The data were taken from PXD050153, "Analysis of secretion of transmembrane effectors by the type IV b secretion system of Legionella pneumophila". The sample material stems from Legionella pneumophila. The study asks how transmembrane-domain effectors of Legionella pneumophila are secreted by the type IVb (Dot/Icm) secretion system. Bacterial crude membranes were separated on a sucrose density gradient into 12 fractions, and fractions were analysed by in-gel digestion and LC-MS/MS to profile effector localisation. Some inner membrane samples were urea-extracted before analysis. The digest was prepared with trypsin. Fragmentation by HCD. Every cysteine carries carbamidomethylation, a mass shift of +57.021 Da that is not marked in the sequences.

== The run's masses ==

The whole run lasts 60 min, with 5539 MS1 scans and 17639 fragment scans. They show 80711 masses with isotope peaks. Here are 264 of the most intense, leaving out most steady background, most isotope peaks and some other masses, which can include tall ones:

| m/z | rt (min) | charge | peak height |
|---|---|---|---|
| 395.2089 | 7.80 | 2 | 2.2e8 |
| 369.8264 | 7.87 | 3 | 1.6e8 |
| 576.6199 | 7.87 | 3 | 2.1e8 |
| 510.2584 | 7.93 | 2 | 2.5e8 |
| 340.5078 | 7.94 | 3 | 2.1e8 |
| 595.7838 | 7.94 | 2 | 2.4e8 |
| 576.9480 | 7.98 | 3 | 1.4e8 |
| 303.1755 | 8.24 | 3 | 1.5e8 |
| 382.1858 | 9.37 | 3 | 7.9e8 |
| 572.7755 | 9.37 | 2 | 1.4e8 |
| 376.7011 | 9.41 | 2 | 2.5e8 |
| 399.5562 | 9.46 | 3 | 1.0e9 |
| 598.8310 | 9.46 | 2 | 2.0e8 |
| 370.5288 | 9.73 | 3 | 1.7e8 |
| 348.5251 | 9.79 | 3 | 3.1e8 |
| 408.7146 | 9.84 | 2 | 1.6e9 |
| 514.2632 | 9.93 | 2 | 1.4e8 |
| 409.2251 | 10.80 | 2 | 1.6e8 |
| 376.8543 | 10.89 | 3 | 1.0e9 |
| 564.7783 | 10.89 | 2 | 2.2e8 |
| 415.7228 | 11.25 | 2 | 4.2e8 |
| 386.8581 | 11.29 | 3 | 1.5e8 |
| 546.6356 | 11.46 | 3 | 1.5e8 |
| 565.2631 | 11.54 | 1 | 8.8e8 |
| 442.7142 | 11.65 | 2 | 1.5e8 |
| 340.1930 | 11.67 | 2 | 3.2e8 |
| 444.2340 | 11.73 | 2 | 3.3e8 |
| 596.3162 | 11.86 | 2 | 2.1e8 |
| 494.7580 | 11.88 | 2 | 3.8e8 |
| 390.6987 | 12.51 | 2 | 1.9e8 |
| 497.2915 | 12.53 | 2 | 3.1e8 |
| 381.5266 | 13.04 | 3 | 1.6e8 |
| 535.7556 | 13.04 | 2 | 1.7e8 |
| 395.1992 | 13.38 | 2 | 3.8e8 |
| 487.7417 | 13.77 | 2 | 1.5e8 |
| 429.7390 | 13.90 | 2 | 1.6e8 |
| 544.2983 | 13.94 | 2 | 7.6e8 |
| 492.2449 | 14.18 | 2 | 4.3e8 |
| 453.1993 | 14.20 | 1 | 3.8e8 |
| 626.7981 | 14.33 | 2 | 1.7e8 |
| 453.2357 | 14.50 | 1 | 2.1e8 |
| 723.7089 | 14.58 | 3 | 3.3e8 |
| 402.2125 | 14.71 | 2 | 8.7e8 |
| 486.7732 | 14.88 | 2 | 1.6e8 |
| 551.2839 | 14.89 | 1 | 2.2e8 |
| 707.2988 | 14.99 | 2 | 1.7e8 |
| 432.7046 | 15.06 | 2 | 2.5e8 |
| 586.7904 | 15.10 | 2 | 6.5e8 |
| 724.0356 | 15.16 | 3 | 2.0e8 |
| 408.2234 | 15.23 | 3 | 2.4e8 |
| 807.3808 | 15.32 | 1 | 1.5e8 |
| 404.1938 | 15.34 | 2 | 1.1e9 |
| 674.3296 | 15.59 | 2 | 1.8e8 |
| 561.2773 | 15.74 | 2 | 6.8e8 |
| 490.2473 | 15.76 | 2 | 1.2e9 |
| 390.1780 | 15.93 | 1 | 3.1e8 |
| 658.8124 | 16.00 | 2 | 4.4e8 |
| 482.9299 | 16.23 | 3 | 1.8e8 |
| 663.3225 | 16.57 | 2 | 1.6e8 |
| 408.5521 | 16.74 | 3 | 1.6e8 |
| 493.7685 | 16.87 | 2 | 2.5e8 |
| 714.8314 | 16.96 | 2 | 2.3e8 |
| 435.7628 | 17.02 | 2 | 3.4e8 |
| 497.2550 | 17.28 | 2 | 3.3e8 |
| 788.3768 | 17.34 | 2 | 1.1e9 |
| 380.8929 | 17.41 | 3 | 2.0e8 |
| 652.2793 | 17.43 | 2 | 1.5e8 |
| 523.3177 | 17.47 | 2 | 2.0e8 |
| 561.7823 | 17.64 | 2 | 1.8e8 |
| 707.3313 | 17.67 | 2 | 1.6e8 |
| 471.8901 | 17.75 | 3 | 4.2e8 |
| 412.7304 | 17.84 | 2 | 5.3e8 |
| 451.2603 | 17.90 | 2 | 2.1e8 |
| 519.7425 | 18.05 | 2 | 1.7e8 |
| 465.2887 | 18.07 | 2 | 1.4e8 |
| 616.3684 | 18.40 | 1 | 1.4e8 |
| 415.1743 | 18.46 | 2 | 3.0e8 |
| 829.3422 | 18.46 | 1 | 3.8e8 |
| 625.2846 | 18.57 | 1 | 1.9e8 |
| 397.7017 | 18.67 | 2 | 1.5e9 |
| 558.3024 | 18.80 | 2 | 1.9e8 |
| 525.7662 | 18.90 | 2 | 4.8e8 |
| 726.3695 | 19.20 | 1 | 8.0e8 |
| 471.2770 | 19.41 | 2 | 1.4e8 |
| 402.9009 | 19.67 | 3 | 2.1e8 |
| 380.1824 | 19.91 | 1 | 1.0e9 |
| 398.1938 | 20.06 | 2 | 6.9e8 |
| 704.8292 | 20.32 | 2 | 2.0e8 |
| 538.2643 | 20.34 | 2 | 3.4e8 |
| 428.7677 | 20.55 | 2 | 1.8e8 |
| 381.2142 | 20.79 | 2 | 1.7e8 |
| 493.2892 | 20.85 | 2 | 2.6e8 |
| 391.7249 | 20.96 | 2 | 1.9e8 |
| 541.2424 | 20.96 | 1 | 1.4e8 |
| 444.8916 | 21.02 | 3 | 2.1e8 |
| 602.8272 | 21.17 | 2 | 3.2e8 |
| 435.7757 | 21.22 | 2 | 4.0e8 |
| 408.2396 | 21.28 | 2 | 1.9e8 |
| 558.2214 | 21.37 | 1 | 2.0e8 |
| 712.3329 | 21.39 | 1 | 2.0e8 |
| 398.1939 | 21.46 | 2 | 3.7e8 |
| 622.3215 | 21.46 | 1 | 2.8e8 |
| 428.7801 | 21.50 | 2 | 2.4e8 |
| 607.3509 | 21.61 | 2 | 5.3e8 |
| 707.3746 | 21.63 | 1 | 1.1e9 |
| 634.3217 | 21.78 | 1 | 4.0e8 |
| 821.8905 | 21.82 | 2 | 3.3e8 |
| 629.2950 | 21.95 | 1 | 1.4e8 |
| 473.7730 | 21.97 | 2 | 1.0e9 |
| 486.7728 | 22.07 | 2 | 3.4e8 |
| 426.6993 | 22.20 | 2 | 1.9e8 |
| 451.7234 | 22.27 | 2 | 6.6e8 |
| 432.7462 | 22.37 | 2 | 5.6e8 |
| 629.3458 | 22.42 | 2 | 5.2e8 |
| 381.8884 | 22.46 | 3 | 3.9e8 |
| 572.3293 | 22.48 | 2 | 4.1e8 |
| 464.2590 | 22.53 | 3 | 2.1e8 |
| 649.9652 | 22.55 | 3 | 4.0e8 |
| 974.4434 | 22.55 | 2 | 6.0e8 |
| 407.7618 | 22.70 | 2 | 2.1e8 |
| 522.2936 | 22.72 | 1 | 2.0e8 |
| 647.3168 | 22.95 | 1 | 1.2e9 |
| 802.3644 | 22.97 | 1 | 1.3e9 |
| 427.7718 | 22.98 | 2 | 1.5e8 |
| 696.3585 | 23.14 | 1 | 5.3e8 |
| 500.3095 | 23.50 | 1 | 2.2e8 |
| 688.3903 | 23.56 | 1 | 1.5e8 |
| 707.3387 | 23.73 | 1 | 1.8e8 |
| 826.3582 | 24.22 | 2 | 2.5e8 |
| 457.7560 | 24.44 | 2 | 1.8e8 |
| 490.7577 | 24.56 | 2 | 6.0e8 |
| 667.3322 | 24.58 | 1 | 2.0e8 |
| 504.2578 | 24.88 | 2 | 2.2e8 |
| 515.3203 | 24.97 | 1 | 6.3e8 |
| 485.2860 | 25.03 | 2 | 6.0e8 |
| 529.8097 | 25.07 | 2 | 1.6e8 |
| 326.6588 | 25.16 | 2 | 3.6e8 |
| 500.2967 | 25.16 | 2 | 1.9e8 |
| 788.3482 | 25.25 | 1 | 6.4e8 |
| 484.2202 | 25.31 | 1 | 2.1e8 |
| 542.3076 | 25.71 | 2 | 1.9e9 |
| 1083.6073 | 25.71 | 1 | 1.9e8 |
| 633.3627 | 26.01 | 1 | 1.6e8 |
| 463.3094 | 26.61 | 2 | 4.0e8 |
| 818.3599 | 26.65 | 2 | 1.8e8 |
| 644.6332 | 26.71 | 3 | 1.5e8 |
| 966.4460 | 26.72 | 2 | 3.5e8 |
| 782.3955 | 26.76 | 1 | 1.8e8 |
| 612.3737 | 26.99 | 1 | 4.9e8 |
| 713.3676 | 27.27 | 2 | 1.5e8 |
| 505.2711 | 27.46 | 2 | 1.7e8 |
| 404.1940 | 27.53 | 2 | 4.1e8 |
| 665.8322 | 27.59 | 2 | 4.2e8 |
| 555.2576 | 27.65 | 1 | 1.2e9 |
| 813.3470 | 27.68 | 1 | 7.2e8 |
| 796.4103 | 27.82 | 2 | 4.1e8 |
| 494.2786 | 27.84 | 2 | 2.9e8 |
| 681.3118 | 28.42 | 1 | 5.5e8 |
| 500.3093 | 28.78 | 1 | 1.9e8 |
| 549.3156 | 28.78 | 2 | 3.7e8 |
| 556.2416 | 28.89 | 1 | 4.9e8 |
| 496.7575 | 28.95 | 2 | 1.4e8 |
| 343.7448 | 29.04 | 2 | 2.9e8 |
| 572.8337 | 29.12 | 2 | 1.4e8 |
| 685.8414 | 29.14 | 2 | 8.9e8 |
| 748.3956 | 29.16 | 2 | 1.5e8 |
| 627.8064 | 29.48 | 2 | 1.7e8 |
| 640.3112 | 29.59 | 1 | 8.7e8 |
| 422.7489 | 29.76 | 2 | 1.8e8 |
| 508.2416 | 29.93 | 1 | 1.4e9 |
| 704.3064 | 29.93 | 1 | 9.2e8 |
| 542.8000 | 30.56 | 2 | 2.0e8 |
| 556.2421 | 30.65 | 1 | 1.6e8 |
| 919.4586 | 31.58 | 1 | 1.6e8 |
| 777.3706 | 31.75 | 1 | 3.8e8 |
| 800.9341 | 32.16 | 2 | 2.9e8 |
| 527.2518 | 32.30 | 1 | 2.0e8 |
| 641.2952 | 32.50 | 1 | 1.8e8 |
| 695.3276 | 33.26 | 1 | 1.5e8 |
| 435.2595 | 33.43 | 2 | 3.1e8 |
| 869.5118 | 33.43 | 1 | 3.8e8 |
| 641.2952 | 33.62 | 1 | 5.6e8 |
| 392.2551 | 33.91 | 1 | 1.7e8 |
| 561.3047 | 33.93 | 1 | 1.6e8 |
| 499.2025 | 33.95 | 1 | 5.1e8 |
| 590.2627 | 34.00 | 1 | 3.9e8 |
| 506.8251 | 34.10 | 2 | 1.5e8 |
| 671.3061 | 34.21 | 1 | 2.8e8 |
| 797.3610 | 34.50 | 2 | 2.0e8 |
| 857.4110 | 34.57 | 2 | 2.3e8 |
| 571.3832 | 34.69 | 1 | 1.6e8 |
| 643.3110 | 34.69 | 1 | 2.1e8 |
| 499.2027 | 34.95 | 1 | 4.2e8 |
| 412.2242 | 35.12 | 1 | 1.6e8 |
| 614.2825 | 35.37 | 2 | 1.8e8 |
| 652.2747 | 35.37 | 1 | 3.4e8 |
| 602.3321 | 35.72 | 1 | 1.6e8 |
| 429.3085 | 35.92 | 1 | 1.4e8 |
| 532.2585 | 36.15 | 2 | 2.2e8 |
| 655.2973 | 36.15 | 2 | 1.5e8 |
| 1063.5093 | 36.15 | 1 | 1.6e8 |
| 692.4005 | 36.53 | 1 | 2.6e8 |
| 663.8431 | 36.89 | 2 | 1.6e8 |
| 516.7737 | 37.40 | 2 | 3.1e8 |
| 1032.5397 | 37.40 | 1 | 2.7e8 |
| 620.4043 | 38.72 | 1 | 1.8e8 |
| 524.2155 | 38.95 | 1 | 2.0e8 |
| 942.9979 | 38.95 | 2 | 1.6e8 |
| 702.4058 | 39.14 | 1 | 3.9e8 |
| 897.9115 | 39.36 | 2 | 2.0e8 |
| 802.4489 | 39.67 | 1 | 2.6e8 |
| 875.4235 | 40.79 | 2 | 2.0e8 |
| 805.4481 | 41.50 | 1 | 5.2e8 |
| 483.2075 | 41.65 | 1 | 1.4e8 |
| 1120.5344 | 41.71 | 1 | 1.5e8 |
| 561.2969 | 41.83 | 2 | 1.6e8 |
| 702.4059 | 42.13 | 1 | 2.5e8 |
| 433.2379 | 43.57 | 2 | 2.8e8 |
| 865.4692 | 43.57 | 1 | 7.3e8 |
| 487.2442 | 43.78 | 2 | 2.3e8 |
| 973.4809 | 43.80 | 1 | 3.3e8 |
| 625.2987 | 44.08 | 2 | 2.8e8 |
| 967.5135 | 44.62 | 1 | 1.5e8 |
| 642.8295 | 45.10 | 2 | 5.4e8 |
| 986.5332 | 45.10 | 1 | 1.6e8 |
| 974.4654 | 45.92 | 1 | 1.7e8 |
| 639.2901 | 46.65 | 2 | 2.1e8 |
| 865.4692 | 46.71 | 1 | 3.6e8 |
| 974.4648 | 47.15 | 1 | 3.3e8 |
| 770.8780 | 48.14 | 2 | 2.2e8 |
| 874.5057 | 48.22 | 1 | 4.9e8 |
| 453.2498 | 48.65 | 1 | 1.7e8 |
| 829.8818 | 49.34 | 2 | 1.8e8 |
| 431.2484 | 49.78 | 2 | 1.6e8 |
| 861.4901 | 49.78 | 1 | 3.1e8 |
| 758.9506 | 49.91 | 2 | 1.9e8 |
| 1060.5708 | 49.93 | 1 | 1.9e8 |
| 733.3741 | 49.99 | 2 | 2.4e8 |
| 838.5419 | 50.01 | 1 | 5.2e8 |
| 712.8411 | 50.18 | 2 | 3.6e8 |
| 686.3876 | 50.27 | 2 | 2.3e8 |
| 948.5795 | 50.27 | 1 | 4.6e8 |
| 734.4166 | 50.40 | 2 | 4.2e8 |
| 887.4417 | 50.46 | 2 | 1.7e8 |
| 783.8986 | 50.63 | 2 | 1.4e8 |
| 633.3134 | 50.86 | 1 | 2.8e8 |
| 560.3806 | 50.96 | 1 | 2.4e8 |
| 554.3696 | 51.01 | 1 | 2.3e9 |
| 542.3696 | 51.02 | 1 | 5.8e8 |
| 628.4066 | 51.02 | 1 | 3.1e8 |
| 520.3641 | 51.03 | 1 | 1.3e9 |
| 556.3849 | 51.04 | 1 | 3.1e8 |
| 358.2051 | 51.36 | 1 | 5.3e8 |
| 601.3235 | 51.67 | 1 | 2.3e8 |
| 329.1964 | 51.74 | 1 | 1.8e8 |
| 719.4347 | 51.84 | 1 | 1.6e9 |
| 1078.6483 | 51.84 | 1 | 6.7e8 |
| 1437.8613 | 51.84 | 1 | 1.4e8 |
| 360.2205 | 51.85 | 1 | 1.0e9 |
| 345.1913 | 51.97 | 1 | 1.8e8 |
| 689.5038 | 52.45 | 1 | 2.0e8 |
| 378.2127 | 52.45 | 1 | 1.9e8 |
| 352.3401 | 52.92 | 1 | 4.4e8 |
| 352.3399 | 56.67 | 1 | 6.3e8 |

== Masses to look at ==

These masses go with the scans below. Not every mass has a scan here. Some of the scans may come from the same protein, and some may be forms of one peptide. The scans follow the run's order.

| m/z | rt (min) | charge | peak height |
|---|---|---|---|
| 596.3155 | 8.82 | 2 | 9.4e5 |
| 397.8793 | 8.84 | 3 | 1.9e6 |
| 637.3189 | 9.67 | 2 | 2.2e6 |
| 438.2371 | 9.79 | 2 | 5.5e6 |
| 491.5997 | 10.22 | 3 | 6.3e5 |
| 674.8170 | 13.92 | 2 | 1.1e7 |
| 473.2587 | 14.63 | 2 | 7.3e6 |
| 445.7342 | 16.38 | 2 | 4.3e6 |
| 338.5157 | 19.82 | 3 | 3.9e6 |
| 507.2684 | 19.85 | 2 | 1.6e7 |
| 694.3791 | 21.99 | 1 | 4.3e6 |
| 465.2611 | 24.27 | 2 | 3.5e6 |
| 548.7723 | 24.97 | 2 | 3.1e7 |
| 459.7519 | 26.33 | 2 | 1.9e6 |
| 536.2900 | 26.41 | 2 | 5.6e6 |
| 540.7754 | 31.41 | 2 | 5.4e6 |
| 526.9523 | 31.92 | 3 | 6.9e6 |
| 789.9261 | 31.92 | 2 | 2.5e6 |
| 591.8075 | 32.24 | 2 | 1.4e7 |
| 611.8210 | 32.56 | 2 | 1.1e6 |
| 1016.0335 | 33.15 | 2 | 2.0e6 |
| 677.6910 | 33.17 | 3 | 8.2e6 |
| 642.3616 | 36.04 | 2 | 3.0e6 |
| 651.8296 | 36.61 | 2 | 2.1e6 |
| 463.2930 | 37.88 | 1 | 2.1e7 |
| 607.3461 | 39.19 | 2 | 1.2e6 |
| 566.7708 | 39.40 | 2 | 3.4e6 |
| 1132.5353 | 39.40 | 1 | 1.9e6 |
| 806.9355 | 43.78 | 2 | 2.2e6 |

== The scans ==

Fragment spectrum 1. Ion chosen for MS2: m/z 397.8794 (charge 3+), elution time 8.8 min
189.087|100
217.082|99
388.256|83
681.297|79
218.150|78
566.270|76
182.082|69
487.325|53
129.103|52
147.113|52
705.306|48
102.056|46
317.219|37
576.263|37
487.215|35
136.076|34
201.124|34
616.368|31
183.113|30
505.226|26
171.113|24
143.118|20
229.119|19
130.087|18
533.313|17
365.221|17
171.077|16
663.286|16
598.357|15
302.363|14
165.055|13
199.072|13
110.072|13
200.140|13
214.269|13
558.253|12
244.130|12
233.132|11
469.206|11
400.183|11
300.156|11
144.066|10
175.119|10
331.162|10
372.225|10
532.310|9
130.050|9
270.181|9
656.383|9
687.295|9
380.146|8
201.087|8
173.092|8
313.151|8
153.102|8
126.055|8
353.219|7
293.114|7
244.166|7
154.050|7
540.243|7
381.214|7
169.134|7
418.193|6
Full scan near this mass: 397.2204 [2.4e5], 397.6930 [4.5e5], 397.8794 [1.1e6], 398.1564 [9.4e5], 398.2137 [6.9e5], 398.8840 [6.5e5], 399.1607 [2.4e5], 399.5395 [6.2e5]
Possible sequences:
* KDSSSAEVAVAK [confident]
Ions assigned:
ion	m/z
immonium E	102.056
y1-H2O	129.103
y1-NH3	130.087
y1	147.113
y2-H2O	200.140
b4-NH3++	201.087
y2-NH3	201.124
y2	218.150
b2	244.130
y5++	244.166
internal VAV	270.181
internal AEV	300.156
b3-H2O	313.151
y3	317.219
b3	331.162
y4	388.256
b4-H2O	400.183
b4	418.193
b5-H2O	487.215
y5	487.325
b5	505.226
b6-H2O	558.253
b6	576.263
y6-H2O	598.357
y6	616.368
b7-H2O	687.295
b7	705.306

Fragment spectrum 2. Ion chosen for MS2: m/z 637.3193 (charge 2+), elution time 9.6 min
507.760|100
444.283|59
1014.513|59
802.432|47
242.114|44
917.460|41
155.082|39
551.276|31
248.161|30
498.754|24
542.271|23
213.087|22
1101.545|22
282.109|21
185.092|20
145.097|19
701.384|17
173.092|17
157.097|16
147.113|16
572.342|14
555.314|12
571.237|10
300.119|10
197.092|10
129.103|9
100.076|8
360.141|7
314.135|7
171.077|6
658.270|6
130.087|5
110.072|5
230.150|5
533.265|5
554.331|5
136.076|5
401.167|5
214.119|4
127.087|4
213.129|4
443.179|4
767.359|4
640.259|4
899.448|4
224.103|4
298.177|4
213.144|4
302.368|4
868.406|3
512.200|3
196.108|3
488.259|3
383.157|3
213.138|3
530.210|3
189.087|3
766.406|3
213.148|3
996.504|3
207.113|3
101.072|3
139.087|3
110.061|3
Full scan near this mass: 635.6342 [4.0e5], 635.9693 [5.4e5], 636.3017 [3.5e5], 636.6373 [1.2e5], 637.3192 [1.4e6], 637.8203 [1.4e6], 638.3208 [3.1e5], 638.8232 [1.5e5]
Possible sequences:
* ATSPDTEQPVTK [confident]
Ions assigned:
ion	m/z
immonium Q	101.072
y1-H2O	129.103
y1-NH3	130.087
a2	145.097
y1	147.113
b2-H2O	155.082
internal SP-CO	157.097
internal TS-H2O	171.077
b2	173.092
internal SP	185.092
internal TS	189.087
internal PD	213.087
y2-H2O	230.150
b3-H2O	242.114
y2	248.161
internal SPD-H2O	282.109
internal PVT	298.177
internal SPD	300.119
internal PDT	314.135
internal TSPD	401.167
internal PDTE	443.179
y4	444.283
y9-H2O++	498.754
y9++	507.760
y10-H2O++	542.271
y10++	551.276
y5-H2O	554.331
y5-NH3	555.314
internal PDTEQ	571.237
y5	572.342
y6	701.384
y7	802.432
y8-H2O	899.448
y8	917.460
y9-H2O	996.504
y9	1014.513
y10	1101.545

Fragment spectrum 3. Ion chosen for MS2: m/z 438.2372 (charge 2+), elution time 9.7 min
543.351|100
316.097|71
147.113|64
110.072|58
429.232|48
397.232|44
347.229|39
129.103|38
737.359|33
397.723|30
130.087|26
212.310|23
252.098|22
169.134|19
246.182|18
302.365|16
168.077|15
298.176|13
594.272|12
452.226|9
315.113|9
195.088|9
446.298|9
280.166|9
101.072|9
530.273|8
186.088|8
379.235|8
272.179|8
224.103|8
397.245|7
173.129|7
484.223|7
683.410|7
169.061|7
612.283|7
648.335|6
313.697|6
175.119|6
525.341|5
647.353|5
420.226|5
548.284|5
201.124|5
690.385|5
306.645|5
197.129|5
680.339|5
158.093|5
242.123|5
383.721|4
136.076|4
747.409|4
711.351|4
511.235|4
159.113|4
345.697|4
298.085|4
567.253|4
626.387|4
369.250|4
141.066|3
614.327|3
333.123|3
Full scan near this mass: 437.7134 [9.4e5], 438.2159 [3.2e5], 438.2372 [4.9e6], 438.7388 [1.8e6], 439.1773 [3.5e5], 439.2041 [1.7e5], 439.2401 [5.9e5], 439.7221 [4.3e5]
Possible sequences:
* QGM[Oxidation]PVTVK [confident]
Ions assigned:
ion	m/z
a1	101.072
y1-H2O	129.103
y1-NH3	130.087
y1	147.113
a2	158.093
b2-H2O	168.077
b2-NH3	169.061
internal PV-CO	169.134
internal VT-CO	173.129
b2	186.088
internal PV	197.129
internal VT	201.124
y2	246.182
y5++	272.179
internal PVT-H2O	280.166
internal PVT	298.176
y6-CH4SO++	313.697
b3-H2O	315.113
b3-NH3	316.097
b3	333.123
y6++	345.697
y3	347.229
internal PVTV	397.245
parent-H2O++	429.232
y4	446.298
b5-H2O	511.235
y5-H2O	525.341
y5	543.351
b6-H2O	612.283
y6-CH4SO	626.387
y7-CH4SO	683.410
y6	690.385
b7-H2O	711.351
y7	747.409
Apparently also in the isolation window: HGLDNYR (2+, m/z 437.71): y1 175.119, b2 195.088, y3 452.226, y4 567.253, y5 680.339, y6 737.359

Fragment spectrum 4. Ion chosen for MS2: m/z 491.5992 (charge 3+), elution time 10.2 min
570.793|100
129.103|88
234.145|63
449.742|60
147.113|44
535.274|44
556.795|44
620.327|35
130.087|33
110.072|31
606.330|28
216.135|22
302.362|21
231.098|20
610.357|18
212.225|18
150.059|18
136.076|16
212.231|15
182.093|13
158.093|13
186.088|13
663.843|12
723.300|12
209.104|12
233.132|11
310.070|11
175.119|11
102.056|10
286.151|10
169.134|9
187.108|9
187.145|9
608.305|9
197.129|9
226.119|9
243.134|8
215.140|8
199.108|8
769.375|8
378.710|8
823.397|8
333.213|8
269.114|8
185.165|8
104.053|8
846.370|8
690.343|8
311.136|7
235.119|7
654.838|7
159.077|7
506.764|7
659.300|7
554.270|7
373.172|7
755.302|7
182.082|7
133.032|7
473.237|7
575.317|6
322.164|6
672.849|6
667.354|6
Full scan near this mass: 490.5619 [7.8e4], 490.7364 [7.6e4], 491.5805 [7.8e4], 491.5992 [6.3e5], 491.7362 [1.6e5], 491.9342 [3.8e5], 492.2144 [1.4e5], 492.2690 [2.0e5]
Possible sequences:
* RREQ[Deamidated]LVDNGAVSK [probable]
Ions assigned:
ion	m/z
immonium E	102.056
y1-H2O	129.103
y1-NH3	130.087
y1	147.113
internal VS	187.108
internal Q[Deamidated]L-CO	215.140
y2-H2O	216.135
y2	234.145
internal Q[Deamidated]L	243.134
b4++	286.151
y3	333.213
b7++	449.742
b8++	506.764
b9++	535.274
b4-NH3	554.270
b10++	570.793
y6	575.317
b11++	620.327
b12-H2O++	654.838
b12++	663.843
b5-NH3	667.354
y7	690.343

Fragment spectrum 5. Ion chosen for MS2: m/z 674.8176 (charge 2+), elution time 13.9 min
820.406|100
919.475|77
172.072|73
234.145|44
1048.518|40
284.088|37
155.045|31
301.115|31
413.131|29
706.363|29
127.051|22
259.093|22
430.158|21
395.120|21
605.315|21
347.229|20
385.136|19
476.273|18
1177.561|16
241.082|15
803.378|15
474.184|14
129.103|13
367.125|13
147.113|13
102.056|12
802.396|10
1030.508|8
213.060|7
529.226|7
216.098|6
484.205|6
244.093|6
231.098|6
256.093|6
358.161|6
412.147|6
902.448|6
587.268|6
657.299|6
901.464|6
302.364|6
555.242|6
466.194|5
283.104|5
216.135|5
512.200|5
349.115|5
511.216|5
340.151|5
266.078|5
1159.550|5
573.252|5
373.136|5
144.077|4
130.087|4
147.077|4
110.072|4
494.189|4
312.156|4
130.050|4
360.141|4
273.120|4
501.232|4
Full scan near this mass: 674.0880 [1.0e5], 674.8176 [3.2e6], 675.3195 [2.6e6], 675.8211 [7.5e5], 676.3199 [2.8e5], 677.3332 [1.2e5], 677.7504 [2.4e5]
Possible sequences:
* GNEEVNTEEISK [confident]
Ions assigned:
ion	m/z
immonium E	102.056
y1-H2O	129.103
y1-NH3	130.087
a2	144.077
y1	147.113
b2-NH3	155.045
b2	172.072
internal NT	216.098
y2-H2O	216.135
internal TE	231.098
y2	234.145
internal EE-H2O	241.082
internal NE	244.093
internal EE	259.093
a3	273.120
b3-H2O	283.104
b3-NH3	284.088
b3	301.115
internal EEV-H2O	340.151
y3	347.229
internal EEV	358.161
internal TEE	360.141
internal NEE	373.136
b4-H2O	412.147
b4-NH3	413.131
b4	430.158
internal NTEE	474.184
y4	476.273
a5	501.232
b5-H2O	511.216
b5-NH3	512.200
b5	529.226
y5	605.315
y6	706.363
y7-H2O	802.396
y7-NH3	803.378
y7	820.406
y8-H2O	901.464
y8-NH3	902.448
y8	919.475
y9-H2O	1030.508
y9	1048.518
y10-H2O	1159.550
y10	1177.561

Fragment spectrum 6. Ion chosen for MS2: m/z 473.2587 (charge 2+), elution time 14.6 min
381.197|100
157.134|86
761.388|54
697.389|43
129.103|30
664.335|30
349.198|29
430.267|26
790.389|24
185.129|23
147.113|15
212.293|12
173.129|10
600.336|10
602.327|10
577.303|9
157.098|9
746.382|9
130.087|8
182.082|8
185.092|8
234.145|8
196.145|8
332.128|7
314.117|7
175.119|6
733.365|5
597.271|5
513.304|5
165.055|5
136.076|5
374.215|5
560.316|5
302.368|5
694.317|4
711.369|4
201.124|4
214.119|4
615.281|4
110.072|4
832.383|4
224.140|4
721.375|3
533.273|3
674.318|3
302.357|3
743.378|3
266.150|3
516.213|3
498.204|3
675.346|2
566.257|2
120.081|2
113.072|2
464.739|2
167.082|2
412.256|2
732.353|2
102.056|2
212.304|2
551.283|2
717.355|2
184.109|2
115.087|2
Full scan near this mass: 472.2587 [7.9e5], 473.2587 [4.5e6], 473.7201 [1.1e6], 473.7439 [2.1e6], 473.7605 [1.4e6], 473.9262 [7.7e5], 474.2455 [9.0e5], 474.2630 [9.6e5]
Possible sequences:
* ALPSM[Oxidation]PSVK [probable]
Ions assigned:
ion	m/z
y1-H2O	129.103
y1-NH3	130.087
y1	147.113
a2	157.134
internal PS-H2O	167.082
internal PS	185.092
b2	185.129
internal PSM[Oxidation]-H2O	314.117
internal PSM[Oxidation]	332.128
y7-CH4SO++	349.198
y7++	381.197
y4-H2O	412.256
y4	430.267
y5-CH4SO	513.304
internal PSM[Oxidation]PS	516.213
y5	577.303
y6-CH4SO	600.336
internal PSM[Oxidation]PSV	615.281
y6	664.335
y7-CH4SO	697.389
y7-H2O	743.378
y7	761.388
Apparently also in the isolation window: GVGMEVAQR (2+, m/z 473.74): b2 157.098, y1 175.119, b3 214.119, y3 374.215, y5 602.327, y6 733.365, y7 790.389

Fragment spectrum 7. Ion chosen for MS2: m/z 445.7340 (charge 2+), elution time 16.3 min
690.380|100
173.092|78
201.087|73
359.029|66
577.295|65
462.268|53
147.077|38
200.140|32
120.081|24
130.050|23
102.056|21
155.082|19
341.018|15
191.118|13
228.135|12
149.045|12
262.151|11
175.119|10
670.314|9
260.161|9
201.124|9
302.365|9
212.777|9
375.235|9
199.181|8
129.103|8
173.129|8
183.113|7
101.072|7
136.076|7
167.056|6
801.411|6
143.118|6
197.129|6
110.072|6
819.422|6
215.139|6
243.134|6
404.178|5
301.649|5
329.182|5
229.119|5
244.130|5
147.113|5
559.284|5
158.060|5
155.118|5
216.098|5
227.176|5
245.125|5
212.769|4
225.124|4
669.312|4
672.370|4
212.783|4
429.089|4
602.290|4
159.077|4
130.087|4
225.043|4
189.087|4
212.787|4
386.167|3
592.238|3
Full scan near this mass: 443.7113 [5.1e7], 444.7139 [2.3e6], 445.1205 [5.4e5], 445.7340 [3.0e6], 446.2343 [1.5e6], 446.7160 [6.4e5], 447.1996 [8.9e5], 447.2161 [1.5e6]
Possible sequences:
* AELDSLSR [confident]
Ions assigned:
ion	m/z
immonium E	102.056
a2	173.092
internal SL-CO	173.129
y1	175.119
internal SL-H2O	183.113
b2	201.087
internal SL	201.124
internal EL-CO	215.139
internal EL-H2O	225.124
internal LD	229.119
internal EL	243.134
y2-NH3	245.125
y2	262.151
y3	375.235
y4	462.268
y5-H2O	559.284
y5	577.295
y6-H2O	672.370
y6	690.380
y7-H2O	801.411
y7	819.422

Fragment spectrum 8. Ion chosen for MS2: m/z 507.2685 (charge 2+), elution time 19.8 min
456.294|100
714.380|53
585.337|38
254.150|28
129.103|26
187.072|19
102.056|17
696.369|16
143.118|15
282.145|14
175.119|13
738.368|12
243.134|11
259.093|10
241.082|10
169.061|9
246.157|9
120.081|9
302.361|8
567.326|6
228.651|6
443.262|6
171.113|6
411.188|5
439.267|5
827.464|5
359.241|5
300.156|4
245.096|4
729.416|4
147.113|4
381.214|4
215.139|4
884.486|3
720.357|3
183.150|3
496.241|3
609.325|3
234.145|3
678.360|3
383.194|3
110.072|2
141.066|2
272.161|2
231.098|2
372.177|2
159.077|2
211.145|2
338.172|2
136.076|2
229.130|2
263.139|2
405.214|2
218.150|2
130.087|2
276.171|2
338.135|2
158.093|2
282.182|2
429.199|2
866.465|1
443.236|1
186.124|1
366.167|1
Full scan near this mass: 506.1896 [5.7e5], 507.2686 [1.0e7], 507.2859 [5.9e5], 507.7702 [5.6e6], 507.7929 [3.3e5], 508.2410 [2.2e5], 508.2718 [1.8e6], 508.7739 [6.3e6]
Possible sequences:
* FKEIDFSK [probable]
Ions assigned:
ion	m/z
immonium E	102.056
immonium F	120.081
y1-H2O	129.103
y1-NH3	130.087
y1	147.113
y2	234.145
b2	276.171
y3	381.214
b3	405.214
y4	496.241
y5	609.325
y6-H2O	720.357
y6	738.368
y7	866.465

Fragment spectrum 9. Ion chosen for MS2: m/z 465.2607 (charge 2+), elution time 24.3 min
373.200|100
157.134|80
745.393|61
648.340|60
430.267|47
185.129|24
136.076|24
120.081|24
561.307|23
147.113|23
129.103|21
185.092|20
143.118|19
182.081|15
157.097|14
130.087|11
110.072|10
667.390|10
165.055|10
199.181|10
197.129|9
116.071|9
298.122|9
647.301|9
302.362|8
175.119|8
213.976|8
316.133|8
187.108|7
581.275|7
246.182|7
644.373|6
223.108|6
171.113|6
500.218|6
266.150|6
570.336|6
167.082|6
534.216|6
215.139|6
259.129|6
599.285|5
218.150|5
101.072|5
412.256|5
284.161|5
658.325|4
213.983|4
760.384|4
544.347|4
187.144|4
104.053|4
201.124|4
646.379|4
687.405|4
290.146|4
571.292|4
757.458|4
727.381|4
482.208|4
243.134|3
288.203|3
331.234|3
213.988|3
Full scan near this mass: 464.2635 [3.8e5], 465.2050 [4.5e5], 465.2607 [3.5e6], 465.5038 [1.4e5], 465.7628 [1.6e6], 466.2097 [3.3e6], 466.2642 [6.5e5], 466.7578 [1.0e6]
Against scan 6, the neutral mass is about 16.00 Da lighter. The peaks in common include that scan's b2, y1 and y4. Moved by the same mass, divided by the ion's charge: that scan's y5 to 561.307, y6 to 648.340, y7 to 745.393, y7++ to 373.200.
Possible sequences:
* ALPSMPSVK [probable]
Ions assigned:
ion	m/z
immonium M	104.053
y1-H2O	129.103
y1-NH3	130.087
y1	147.113
internal PS-CO	157.097
a2	157.134
internal PS-H2O	167.082
internal PS	185.092
b2	185.129
internal SV	187.108
y2	246.182
internal PSV-H2O	266.150
internal PSV	284.161
internal PSM-H2O	298.122
internal PSM	316.133
y7++	373.200
y4-H2O	412.256
y4	430.267
internal PSMPS	500.218
y5	561.307
internal PSMPSV	599.285
y6	648.340
y7-H2O	727.381
y7	745.393

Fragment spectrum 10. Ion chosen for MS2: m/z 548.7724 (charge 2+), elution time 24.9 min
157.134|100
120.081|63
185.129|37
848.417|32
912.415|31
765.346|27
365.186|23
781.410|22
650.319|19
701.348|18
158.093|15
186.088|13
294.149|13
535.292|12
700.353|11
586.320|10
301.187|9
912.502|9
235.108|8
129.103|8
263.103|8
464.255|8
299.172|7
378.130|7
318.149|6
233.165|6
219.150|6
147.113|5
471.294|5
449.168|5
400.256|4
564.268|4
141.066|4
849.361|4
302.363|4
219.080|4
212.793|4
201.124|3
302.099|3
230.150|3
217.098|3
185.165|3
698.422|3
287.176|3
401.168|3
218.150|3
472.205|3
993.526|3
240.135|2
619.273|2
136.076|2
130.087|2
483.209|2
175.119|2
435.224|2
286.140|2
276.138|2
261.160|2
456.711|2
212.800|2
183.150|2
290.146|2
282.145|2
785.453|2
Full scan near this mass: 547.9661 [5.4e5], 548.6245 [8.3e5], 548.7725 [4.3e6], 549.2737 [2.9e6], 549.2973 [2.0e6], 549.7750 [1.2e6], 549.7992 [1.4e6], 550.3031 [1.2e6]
Possible sequences:
* ALFDDAVAM[Oxidation]K [confident]
Ions assigned:
ion	m/z
immonium F	120.081
y1-H2O	129.103
y1-NH3	130.087
y1	147.113
a2	157.134
b2	185.129
internal AM[Oxidation]	219.080
y2-CH4SO	230.150
internal LF-CO	233.165
internal FD-CO	235.108
internal LF	261.160
internal FD	263.103
y2-H2O	276.138
internal DAV	286.140
y2	294.149
y3-CH4SO	301.187
internal DDA	302.099
internal VAM[Oxidation]	318.149
y3	365.186
internal FDD	378.130
y4-CH4SO	400.256
internal DDAV	401.168
internal FDDA	449.168
y8++	456.711
y4	464.255
y5-CH4SO	471.294
y5	535.292
y6-CH4SO	586.320
y6	650.319
y7-CH4SO	701.348
y7	765.346
y8-CH4SO	848.417
y8	912.415

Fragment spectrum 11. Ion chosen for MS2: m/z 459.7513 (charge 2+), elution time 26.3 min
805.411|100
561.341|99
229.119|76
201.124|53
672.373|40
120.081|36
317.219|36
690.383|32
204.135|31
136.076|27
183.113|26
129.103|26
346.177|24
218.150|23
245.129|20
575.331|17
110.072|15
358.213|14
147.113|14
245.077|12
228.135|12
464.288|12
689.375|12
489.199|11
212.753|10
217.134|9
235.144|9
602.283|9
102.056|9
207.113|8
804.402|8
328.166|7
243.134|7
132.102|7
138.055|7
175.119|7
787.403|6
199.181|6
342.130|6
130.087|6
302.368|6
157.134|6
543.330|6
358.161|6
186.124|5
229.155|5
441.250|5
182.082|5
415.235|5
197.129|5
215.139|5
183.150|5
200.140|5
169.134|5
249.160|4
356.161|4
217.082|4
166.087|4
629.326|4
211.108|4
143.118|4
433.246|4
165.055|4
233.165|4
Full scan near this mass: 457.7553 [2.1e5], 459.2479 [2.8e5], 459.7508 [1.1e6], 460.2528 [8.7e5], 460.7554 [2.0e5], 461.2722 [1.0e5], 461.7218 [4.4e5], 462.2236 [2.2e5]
Possible sequences:
* IDEPFLGK [confident]
Ions assigned:
ion	m/z
immonium E	102.056
immonium F	120.081
y1-H2O	129.103
y1-NH3	130.087
y1	147.113
y2-H2O	186.124
a2	201.124
y2	204.135
b2-H2O	211.108
internal DE-CO	217.082
internal PF-CO	217.134
b2	229.119
internal DE	245.077
internal PF	245.129
y3	317.219
internal DEP	342.130
b3	358.161
internal PFL	358.213
internal PFLG	415.235
y4	464.288
internal DEPF	489.199
y5	561.341
b5	602.283
y6-H2O	672.373
y6	690.383
y7-H2O	787.403
y7	805.411

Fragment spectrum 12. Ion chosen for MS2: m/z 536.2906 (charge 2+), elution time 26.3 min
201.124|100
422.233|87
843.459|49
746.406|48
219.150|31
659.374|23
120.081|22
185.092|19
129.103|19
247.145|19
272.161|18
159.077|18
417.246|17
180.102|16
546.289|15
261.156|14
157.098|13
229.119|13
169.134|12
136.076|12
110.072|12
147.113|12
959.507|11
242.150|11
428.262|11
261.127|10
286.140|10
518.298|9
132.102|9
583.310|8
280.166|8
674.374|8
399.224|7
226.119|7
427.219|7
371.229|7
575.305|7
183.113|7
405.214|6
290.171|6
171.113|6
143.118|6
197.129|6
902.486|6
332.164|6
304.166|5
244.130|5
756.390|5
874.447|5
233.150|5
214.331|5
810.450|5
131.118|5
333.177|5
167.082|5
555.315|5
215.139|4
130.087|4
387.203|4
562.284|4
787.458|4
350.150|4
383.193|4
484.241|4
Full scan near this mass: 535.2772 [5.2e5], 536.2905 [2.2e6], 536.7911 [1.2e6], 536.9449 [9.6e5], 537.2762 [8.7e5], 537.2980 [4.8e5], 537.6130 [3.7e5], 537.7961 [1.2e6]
Possible sequences:
* DLPSLEGVNK [confident]
Ions assigned:
ion	m/z
y1-H2O	129.103
y1-NH3	130.087
y1	147.113
internal GV	157.098
internal PS-H2O	167.082
internal PS	185.092
a2	201.124
b2	229.119
y2-NH3	244.130
y2	261.156
internal EGV	286.140
internal LEGV	399.224
y4	417.246
y8++	422.233
internal PSLE	427.219
internal PSLEG	484.241
y5	546.289
internal PSLEGV	583.310
y6	659.374
y7	746.406
y8	843.459

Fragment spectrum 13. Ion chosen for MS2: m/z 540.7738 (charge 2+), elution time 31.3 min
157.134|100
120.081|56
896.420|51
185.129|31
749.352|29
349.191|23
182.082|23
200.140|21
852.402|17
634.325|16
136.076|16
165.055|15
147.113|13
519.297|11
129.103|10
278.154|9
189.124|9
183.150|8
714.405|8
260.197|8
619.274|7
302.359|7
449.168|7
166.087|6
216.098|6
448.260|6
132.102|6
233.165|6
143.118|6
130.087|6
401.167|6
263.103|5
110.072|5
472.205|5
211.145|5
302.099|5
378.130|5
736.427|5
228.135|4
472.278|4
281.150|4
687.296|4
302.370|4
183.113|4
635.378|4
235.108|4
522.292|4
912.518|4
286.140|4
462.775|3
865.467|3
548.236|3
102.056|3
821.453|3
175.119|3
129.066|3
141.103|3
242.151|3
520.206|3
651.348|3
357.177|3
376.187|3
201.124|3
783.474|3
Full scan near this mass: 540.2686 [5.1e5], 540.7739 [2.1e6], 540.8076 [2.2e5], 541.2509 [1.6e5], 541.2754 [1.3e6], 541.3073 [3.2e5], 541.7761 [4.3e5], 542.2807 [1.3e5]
Against scan 10, the neutral mass is about 16.00 Da lighter. Recurring here: that scan's b2 and y1. Moved by the same mass: scan 10's y2 to 278.154, y3 to 349.191, y4 to 448.260, y5 to 519.297, y6 to 634.325.
Possible sequences:
* ALFDDAVAMK [confident]
Ions assigned:
ion	m/z
immonium F	120.081
y1-H2O	129.103
y1-NH3	130.087
y1	147.113
a2	157.134
b2	185.129
internal FD-CO	235.108
internal AVA	242.151
internal FD	263.103
y2	278.154
internal DAV	286.140
internal DDA	302.099
y3	349.191
internal DAVA	357.177
internal LFD	376.187
internal FDD	378.130
internal DDAV	401.167
y4	448.260
internal FDDA	449.168
y5	519.297
y6	634.325
y7	749.352
y8	896.420

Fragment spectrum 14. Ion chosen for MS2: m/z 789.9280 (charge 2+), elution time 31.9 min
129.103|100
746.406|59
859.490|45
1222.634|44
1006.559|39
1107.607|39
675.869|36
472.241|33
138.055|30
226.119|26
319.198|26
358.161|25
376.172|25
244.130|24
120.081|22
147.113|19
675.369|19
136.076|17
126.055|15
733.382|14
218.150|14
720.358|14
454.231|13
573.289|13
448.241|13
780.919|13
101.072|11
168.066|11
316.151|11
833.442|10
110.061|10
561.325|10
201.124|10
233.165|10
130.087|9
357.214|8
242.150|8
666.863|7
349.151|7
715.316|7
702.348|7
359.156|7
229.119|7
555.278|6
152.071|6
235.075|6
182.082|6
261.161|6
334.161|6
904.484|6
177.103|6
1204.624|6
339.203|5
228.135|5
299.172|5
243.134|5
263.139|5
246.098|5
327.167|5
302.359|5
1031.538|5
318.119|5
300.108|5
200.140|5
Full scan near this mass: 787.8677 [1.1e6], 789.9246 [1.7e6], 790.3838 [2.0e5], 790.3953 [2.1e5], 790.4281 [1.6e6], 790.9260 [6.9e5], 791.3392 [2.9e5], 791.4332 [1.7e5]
Possible sequences:
* LDKDTFIANLETAK [confident]
Ions assigned:
ion	m/z
immonium F	120.081
y1-H2O	129.103
y1-NH3	130.087
y1	147.113
y2-H2O	200.140
a2	201.124
y2	218.150
internal NL	228.135
b2	229.119
internal FI-CO	233.165
internal LE	243.134
internal DK	244.130
internal FI	261.161
internal IAN	299.172
y3	319.198
b3-H2O	339.203
b3	357.214
internal DKD	359.156
y4	448.241
b4-H2O	454.231
b4	472.241
b5-H2O	555.278
y5	561.325
b5	573.289
y12-H2O++	666.863
y6	675.369
y12++	675.869
b6-H2O	702.348
b6	720.358
y13++	733.382
y7	746.406
parent-H2O++	780.919
b7	833.442
y8	859.490
b8	904.484
y9	1006.559
y10	1107.607
y11-H2O	1204.624
y11	1222.634

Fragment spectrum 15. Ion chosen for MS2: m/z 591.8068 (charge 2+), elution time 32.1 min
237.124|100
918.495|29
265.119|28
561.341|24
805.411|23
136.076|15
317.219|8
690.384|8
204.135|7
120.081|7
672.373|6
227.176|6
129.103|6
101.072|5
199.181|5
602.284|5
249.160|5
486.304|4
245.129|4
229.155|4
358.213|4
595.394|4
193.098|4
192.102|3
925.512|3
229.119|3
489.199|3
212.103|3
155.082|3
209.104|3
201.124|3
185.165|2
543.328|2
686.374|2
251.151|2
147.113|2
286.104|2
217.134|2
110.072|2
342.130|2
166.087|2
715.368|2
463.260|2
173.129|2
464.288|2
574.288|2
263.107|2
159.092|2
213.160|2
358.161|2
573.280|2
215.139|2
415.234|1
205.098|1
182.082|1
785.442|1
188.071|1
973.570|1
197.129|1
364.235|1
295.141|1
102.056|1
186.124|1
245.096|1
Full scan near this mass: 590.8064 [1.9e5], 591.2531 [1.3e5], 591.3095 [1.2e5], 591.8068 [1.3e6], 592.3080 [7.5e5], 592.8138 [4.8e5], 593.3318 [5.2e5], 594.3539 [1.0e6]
Relative to scan 11, the neutral mass is about 264.11 Da heavier. The peaks in common include that scan's y1, y2, y3, y4, y5, y6 and y7.
Possible sequences:
* TYIDEPFLGK [confident]
Ions assigned:
ion	m/z
immonium E	102.056
immonium F	120.081
y1-H2O	129.103
immonium Y	136.076
y1	147.113
y2-H2O	186.124
internal ID-CO	201.124
y2	204.135
internal PF-CO	217.134
internal ID	229.119
a2	237.124
internal PF	245.129
b2	265.119
y3	317.219
internal DEP	342.130
internal IDE	358.161
internal PFL	358.213
internal PFLG	415.234
y4	464.288
internal DEPF	489.199
y5	561.341
y6-H2O	672.373
y6	690.384
y7	805.411
y8	918.495

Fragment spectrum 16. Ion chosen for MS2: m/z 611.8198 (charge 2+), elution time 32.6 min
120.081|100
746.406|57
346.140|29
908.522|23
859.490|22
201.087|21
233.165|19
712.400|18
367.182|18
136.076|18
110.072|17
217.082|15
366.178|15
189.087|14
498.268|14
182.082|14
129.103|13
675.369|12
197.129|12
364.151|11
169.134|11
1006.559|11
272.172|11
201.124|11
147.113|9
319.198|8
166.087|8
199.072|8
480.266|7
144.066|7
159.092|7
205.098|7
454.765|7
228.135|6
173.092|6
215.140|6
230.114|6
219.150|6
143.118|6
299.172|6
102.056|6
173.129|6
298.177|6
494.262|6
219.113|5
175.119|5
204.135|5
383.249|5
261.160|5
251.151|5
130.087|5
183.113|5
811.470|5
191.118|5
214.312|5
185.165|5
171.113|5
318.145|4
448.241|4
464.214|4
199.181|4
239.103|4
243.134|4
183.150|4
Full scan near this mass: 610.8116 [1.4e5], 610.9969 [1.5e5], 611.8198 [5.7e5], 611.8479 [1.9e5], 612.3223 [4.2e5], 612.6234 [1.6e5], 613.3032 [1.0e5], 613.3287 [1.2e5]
Compared with scan 14, this peptide measures about 356.22 Da lighter. The peaks in common include scan 14's y1, y3, y4, y6, y7, y8 and y9. Shifted by that mass: that scan's b6 to 364.151 (b3 here).
Possible sequences:
* DTFIANLETAK [confident]
Ions assigned:
ion	m/z
immonium E	102.056
immonium F	120.081
y1-H2O	129.103
y1-NH3	130.087
y1	147.113
internal TA	173.092
a2	189.087
b2-H2O	199.072
y2-NH3	201.124
internal LE-CO	215.140
b2	217.082
internal NL	228.135
internal FI-CO	233.165
internal LE	243.134
internal FI	261.160
internal IAN	299.172
y3	319.198
b3-H2O	346.140
b3	364.151
y4	448.241
y6	675.369
y7	746.406
y8	859.490
y9	1006.559

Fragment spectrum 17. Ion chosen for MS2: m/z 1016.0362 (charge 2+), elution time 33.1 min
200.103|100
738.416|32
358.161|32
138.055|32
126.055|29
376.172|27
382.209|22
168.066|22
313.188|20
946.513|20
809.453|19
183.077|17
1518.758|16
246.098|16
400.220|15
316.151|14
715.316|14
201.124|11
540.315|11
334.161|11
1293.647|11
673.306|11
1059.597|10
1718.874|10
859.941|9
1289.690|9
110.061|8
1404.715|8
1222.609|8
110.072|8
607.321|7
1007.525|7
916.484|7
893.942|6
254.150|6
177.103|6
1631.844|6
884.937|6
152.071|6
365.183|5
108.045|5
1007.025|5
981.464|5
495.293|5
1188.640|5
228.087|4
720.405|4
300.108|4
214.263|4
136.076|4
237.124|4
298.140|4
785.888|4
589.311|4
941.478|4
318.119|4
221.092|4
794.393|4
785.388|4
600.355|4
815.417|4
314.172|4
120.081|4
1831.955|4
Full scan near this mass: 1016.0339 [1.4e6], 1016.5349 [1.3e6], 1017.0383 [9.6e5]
Possible sequences:
* AQISLNDTEIHAPTHGTIL [confident]
Ions assigned:
ion	m/z
immonium H	110.072
b2-NH3	183.077
b2	200.103
internal IS	201.124
b3	313.188
b4-H2O	382.209
b4	400.220
b5-H2O	495.293
y5	540.315
internal PTHGTI	607.321
y7-H2O	720.405
y7	738.416
y8	809.453
y16++	859.941
b17-H2O++	884.937
b17++	893.942
y17++	916.484
b18-H2O++	941.478
y9	946.513
parent-H2O++	1007.025
parent-NH3++	1007.525
y10	1059.597
y11	1188.640
b11	1222.609
y12	1289.690
b12	1293.647
y13	1404.715
y14	1518.758
y15	1631.844
y16	1718.874
y17	1831.955

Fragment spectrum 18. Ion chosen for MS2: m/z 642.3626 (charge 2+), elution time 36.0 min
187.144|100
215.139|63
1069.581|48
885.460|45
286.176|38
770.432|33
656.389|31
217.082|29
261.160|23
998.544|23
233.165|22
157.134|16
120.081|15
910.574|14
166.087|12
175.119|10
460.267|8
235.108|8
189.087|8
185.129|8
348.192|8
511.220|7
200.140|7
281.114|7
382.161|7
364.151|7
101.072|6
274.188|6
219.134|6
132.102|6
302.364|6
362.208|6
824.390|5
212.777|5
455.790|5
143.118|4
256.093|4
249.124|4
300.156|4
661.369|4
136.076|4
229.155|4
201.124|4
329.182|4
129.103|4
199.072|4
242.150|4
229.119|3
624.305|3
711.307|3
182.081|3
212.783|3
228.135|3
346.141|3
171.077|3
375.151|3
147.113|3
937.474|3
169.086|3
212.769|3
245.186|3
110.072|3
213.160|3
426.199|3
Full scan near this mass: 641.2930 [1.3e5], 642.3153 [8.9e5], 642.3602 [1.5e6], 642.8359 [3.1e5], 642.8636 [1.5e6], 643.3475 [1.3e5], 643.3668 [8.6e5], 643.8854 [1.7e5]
Possible sequences:
* TLAIDNPVWVR [confident]
Ions assigned:
ion	m/z
internal LA-CO	157.134
y1	175.119
internal LA	185.129
a2	187.144
internal ID-CO	201.124
b2	215.139
internal ID	229.119
y2	274.188
b3	286.176
internal AID	300.156
internal DNPV	426.199
y3	460.267
y5	656.389
y6	770.432
y7	885.460
y8	998.544
y9	1069.581

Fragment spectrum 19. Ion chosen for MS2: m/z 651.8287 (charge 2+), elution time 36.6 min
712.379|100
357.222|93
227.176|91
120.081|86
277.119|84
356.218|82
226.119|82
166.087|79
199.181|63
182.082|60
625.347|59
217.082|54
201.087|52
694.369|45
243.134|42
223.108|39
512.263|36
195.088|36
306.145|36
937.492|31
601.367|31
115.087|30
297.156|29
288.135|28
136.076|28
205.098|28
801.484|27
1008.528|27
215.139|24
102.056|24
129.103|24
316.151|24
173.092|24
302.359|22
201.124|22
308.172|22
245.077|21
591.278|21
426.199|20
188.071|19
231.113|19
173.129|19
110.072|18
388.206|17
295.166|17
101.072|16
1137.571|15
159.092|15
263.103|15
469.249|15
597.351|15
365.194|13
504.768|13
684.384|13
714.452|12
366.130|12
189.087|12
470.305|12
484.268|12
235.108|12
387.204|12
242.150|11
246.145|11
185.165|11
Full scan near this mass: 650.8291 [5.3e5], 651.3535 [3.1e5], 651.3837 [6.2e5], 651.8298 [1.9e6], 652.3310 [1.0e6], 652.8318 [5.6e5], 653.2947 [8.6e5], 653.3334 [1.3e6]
Possible sequences:
* GHIGFISPQAEF [confident]
Ions assigned:
ion	m/z
immonium Q	101.072
immonium E	102.056
immonium H	110.072
immonium F	120.081
y1	166.087
b2	195.088
y2-H2O	277.119
internal PQA	297.156
b3	308.172
b4	365.194
internal PQAE	426.199
b9++	469.249
a5	484.268
b10++	504.768
b5	512.263
y5	591.278
a6	597.351
b6	625.347
a7	684.384
b7-H2O	694.369
b7	712.379
b9	937.492
b10	1008.528
b11	1137.571

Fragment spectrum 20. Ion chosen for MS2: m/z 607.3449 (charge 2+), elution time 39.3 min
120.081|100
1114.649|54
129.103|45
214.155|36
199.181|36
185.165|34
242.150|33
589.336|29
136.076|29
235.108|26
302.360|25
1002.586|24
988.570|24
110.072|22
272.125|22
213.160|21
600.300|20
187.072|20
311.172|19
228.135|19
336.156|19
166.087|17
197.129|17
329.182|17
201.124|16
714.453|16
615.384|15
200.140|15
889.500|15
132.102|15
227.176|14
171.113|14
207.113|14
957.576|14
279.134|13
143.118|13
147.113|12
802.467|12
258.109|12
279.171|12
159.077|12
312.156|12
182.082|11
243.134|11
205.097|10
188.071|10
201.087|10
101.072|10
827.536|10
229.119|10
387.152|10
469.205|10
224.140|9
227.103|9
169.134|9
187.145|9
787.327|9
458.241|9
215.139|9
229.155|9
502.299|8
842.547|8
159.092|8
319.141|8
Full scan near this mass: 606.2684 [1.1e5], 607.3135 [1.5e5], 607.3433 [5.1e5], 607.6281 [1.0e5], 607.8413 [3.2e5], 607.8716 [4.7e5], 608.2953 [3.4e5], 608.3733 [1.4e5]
Possible sequences:
* DAAELVLNQLK [probable]
Ions assigned:
ion	m/z
immonium Q	101.072
y1-H2O	129.103
y1	147.113
a2	159.077
b2	187.072
b3	258.109
b4	387.152
y4	502.299
y5	615.384
y6	714.453
y7	827.536

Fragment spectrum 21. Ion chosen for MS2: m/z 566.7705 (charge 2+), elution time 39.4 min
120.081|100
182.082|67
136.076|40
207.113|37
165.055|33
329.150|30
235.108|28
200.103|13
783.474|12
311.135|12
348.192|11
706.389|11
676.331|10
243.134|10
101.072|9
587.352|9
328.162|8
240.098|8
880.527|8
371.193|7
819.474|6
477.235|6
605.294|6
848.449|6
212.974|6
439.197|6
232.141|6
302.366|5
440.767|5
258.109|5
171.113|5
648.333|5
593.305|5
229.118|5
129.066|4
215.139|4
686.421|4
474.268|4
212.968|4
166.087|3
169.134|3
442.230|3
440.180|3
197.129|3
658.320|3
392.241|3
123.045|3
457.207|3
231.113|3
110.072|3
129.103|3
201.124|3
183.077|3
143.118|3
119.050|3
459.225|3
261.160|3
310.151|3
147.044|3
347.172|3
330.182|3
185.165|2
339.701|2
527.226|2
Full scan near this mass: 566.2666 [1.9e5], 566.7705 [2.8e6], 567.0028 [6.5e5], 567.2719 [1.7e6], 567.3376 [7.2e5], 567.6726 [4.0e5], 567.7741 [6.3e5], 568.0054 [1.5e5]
Possible sequences:
* SFIEQAQFY [confident]
Ions assigned:
ion	m/z
immonium Q	101.072
immonium F	120.081
immonium Y	136.076
y1	182.082
internal QA	200.103
a2	207.113
internal IE-CO	215.139
b2	235.108
internal EQ-H2O	240.098
internal IE	243.134
internal EQ	258.109
internal FI	261.160
internal QAQ	328.162
y2	329.150
b3-H2O	330.182
internal AQF	347.172
b3	348.192
internal IEQ	371.193
y3-H2O	439.197
y3-NH3	440.180
internal IEQA	442.230
y3	457.207
b4-H2O	459.225
b4	477.235
b5	605.294
a6	648.333
b6-H2O	658.320
b6	676.331

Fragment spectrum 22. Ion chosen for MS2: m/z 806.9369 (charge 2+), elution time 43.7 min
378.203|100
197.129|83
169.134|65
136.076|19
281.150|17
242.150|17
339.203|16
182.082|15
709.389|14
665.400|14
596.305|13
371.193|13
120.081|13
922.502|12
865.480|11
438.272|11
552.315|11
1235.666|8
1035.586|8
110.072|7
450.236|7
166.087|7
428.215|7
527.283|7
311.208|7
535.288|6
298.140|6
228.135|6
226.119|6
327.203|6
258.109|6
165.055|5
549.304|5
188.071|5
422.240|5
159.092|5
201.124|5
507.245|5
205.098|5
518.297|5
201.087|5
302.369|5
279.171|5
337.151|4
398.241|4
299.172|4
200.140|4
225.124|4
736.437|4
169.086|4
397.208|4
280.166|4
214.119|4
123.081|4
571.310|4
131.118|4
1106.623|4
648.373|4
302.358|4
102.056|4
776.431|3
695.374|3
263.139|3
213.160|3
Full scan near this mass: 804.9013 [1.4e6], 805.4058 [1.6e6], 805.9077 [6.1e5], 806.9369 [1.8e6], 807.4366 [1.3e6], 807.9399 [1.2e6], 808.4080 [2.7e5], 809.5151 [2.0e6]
Possible sequences:
* IQEPGAIVNIAEPVY [confident]
Ions assigned:
ion	m/z
immonium E	102.056
immonium Y	136.076
y1	182.082
b2-NH3	225.124
internal PGA	226.119
b2	242.150
y2-H2O	263.139
y2	281.150
internal AEP	298.140
internal NIA	299.172
internal IVN	327.203
internal PGAI	339.203
b3	371.193
y3	378.203
internal AEPV	397.208
internal AIVN	398.241
internal NIAE	428.215
internal PGAIV	438.272
b4-H2O	450.236
y4	507.245
internal PGAIVN	552.315
b6	596.305
b7	709.389
b9	922.502
b10	1035.586
b11	1106.623
b12	1235.666

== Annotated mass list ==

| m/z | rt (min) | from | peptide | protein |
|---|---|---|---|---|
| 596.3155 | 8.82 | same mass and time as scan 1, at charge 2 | KDSSSAEVAVAK | HlyD family secretion protein (Q5ZXS3) |
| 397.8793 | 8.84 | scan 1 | KDSSSAEVAVAK | HlyD family secretion protein (Q5ZXS3) |
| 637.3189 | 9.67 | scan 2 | ATSPDTEQPVTK | legC6 |
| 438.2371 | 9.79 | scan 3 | QGM[Oxidation]PVTVK | HlyD family secretion protein (Q5ZXS3) |
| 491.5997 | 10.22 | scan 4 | RREQ[Deamidated]LVDNGAVSK | HlyD family secretion protein (Q5ZXS3) |
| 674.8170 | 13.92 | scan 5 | GNEEVNTEEISK | DUF962 domain-containing protein (A0AAN5PJ60) |
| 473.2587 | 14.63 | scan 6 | ALPSM[Oxidation]PSVK | Long-chain-fatty-acid--CoA ligase (A0AAN5Q1R4) |
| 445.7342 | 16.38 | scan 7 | AELDSLSR | Long-chain-fatty-acid--CoA ligase (A0AAN5Q1R4) |
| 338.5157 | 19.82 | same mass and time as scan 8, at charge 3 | FKEIDFSK | Long-chain-fatty-acid--CoA ligase (A0AAN5Q1R4) |
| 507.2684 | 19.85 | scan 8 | FKEIDFSK | Long-chain-fatty-acid--CoA ligase (A0AAN5Q1R4) |
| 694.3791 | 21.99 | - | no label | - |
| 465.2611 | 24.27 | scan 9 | ALPSMPSVK | Long-chain-fatty-acid--CoA ligase (A0AAN5Q1R4) |
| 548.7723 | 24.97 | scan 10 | ALFDDAVAM[Oxidation]K | HlyD family secretion protein (Q5ZXS3) |
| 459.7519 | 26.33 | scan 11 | IDEPFLGK | HlyD family secretion protein (Q5ZXS3) |
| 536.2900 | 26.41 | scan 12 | DLPSLEGVNK | clpX |
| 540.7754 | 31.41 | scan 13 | ALFDDAVAMK | HlyD family secretion protein (Q5ZXS3) |
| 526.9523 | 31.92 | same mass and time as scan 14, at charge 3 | LDKDTFIANLETAK | HlyD family secretion protein (Q5ZXS3) |
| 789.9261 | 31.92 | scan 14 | LDKDTFIANLETAK | HlyD family secretion protein (Q5ZXS3) |
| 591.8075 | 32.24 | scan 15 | TYIDEPFLGK | HlyD family secretion protein (Q5ZXS3) |
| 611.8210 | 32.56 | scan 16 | DTFIANLETAK | HlyD family secretion protein (Q5ZXS3) |
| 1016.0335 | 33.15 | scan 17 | AQISLNDTEIHAPTHGTIL | HlyD family secretion protein (Q5ZXS3) |
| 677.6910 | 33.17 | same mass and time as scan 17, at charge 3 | AQISLNDTEIHAPTHGTIL | HlyD family secretion protein (Q5ZXS3) |
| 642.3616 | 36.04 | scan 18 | TLAIDNPVWVR | HlyD family secretion protein (Q5ZXS3) |
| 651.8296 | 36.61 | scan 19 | GHIGFISPQAEF | HlyD family secretion protein (Q5ZXS3) |
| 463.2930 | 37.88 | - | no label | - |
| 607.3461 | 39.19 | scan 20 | DAAELVLNQLK | hemL |
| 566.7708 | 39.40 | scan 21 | SFIEQAQFY | DUF962 domain-containing protein (A0AAN5PJ60) |
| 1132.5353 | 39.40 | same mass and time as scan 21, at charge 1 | SFIEQAQFY | DUF962 domain-containing protein (A0AAN5PJ60) |
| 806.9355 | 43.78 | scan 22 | IQEPGAIVNIAEPVY | HlyD family secretion protein (Q5ZXS3) |

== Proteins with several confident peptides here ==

- Scans 1, 3, 4, 10, 11, 13, 14, 15, 16, 17, 18, 19 and 22: 12 peptides of HlyD family secretion protein (lpg0658, Q5ZXS3). These scans cover residues 81-94, 113-146, 152-170, 173-208, 229-240 and 271-278 of its 285 residues.
- Scans 5 and 21: 2 peptides of DUF962 domain-containing protein (JBJ86_13545, A0AAN5PJ60). These scans cover residues 3-11 and 162-173 of its 180 residues.
- Scans 6, 7, 8 and 9: 3 peptides of Long-chain-fatty-acid--CoA ligase (JBK99_01930, A0AAN5Q1R4). These scans cover residues 52-59, 137-145 and 319-326 of its 569 residues.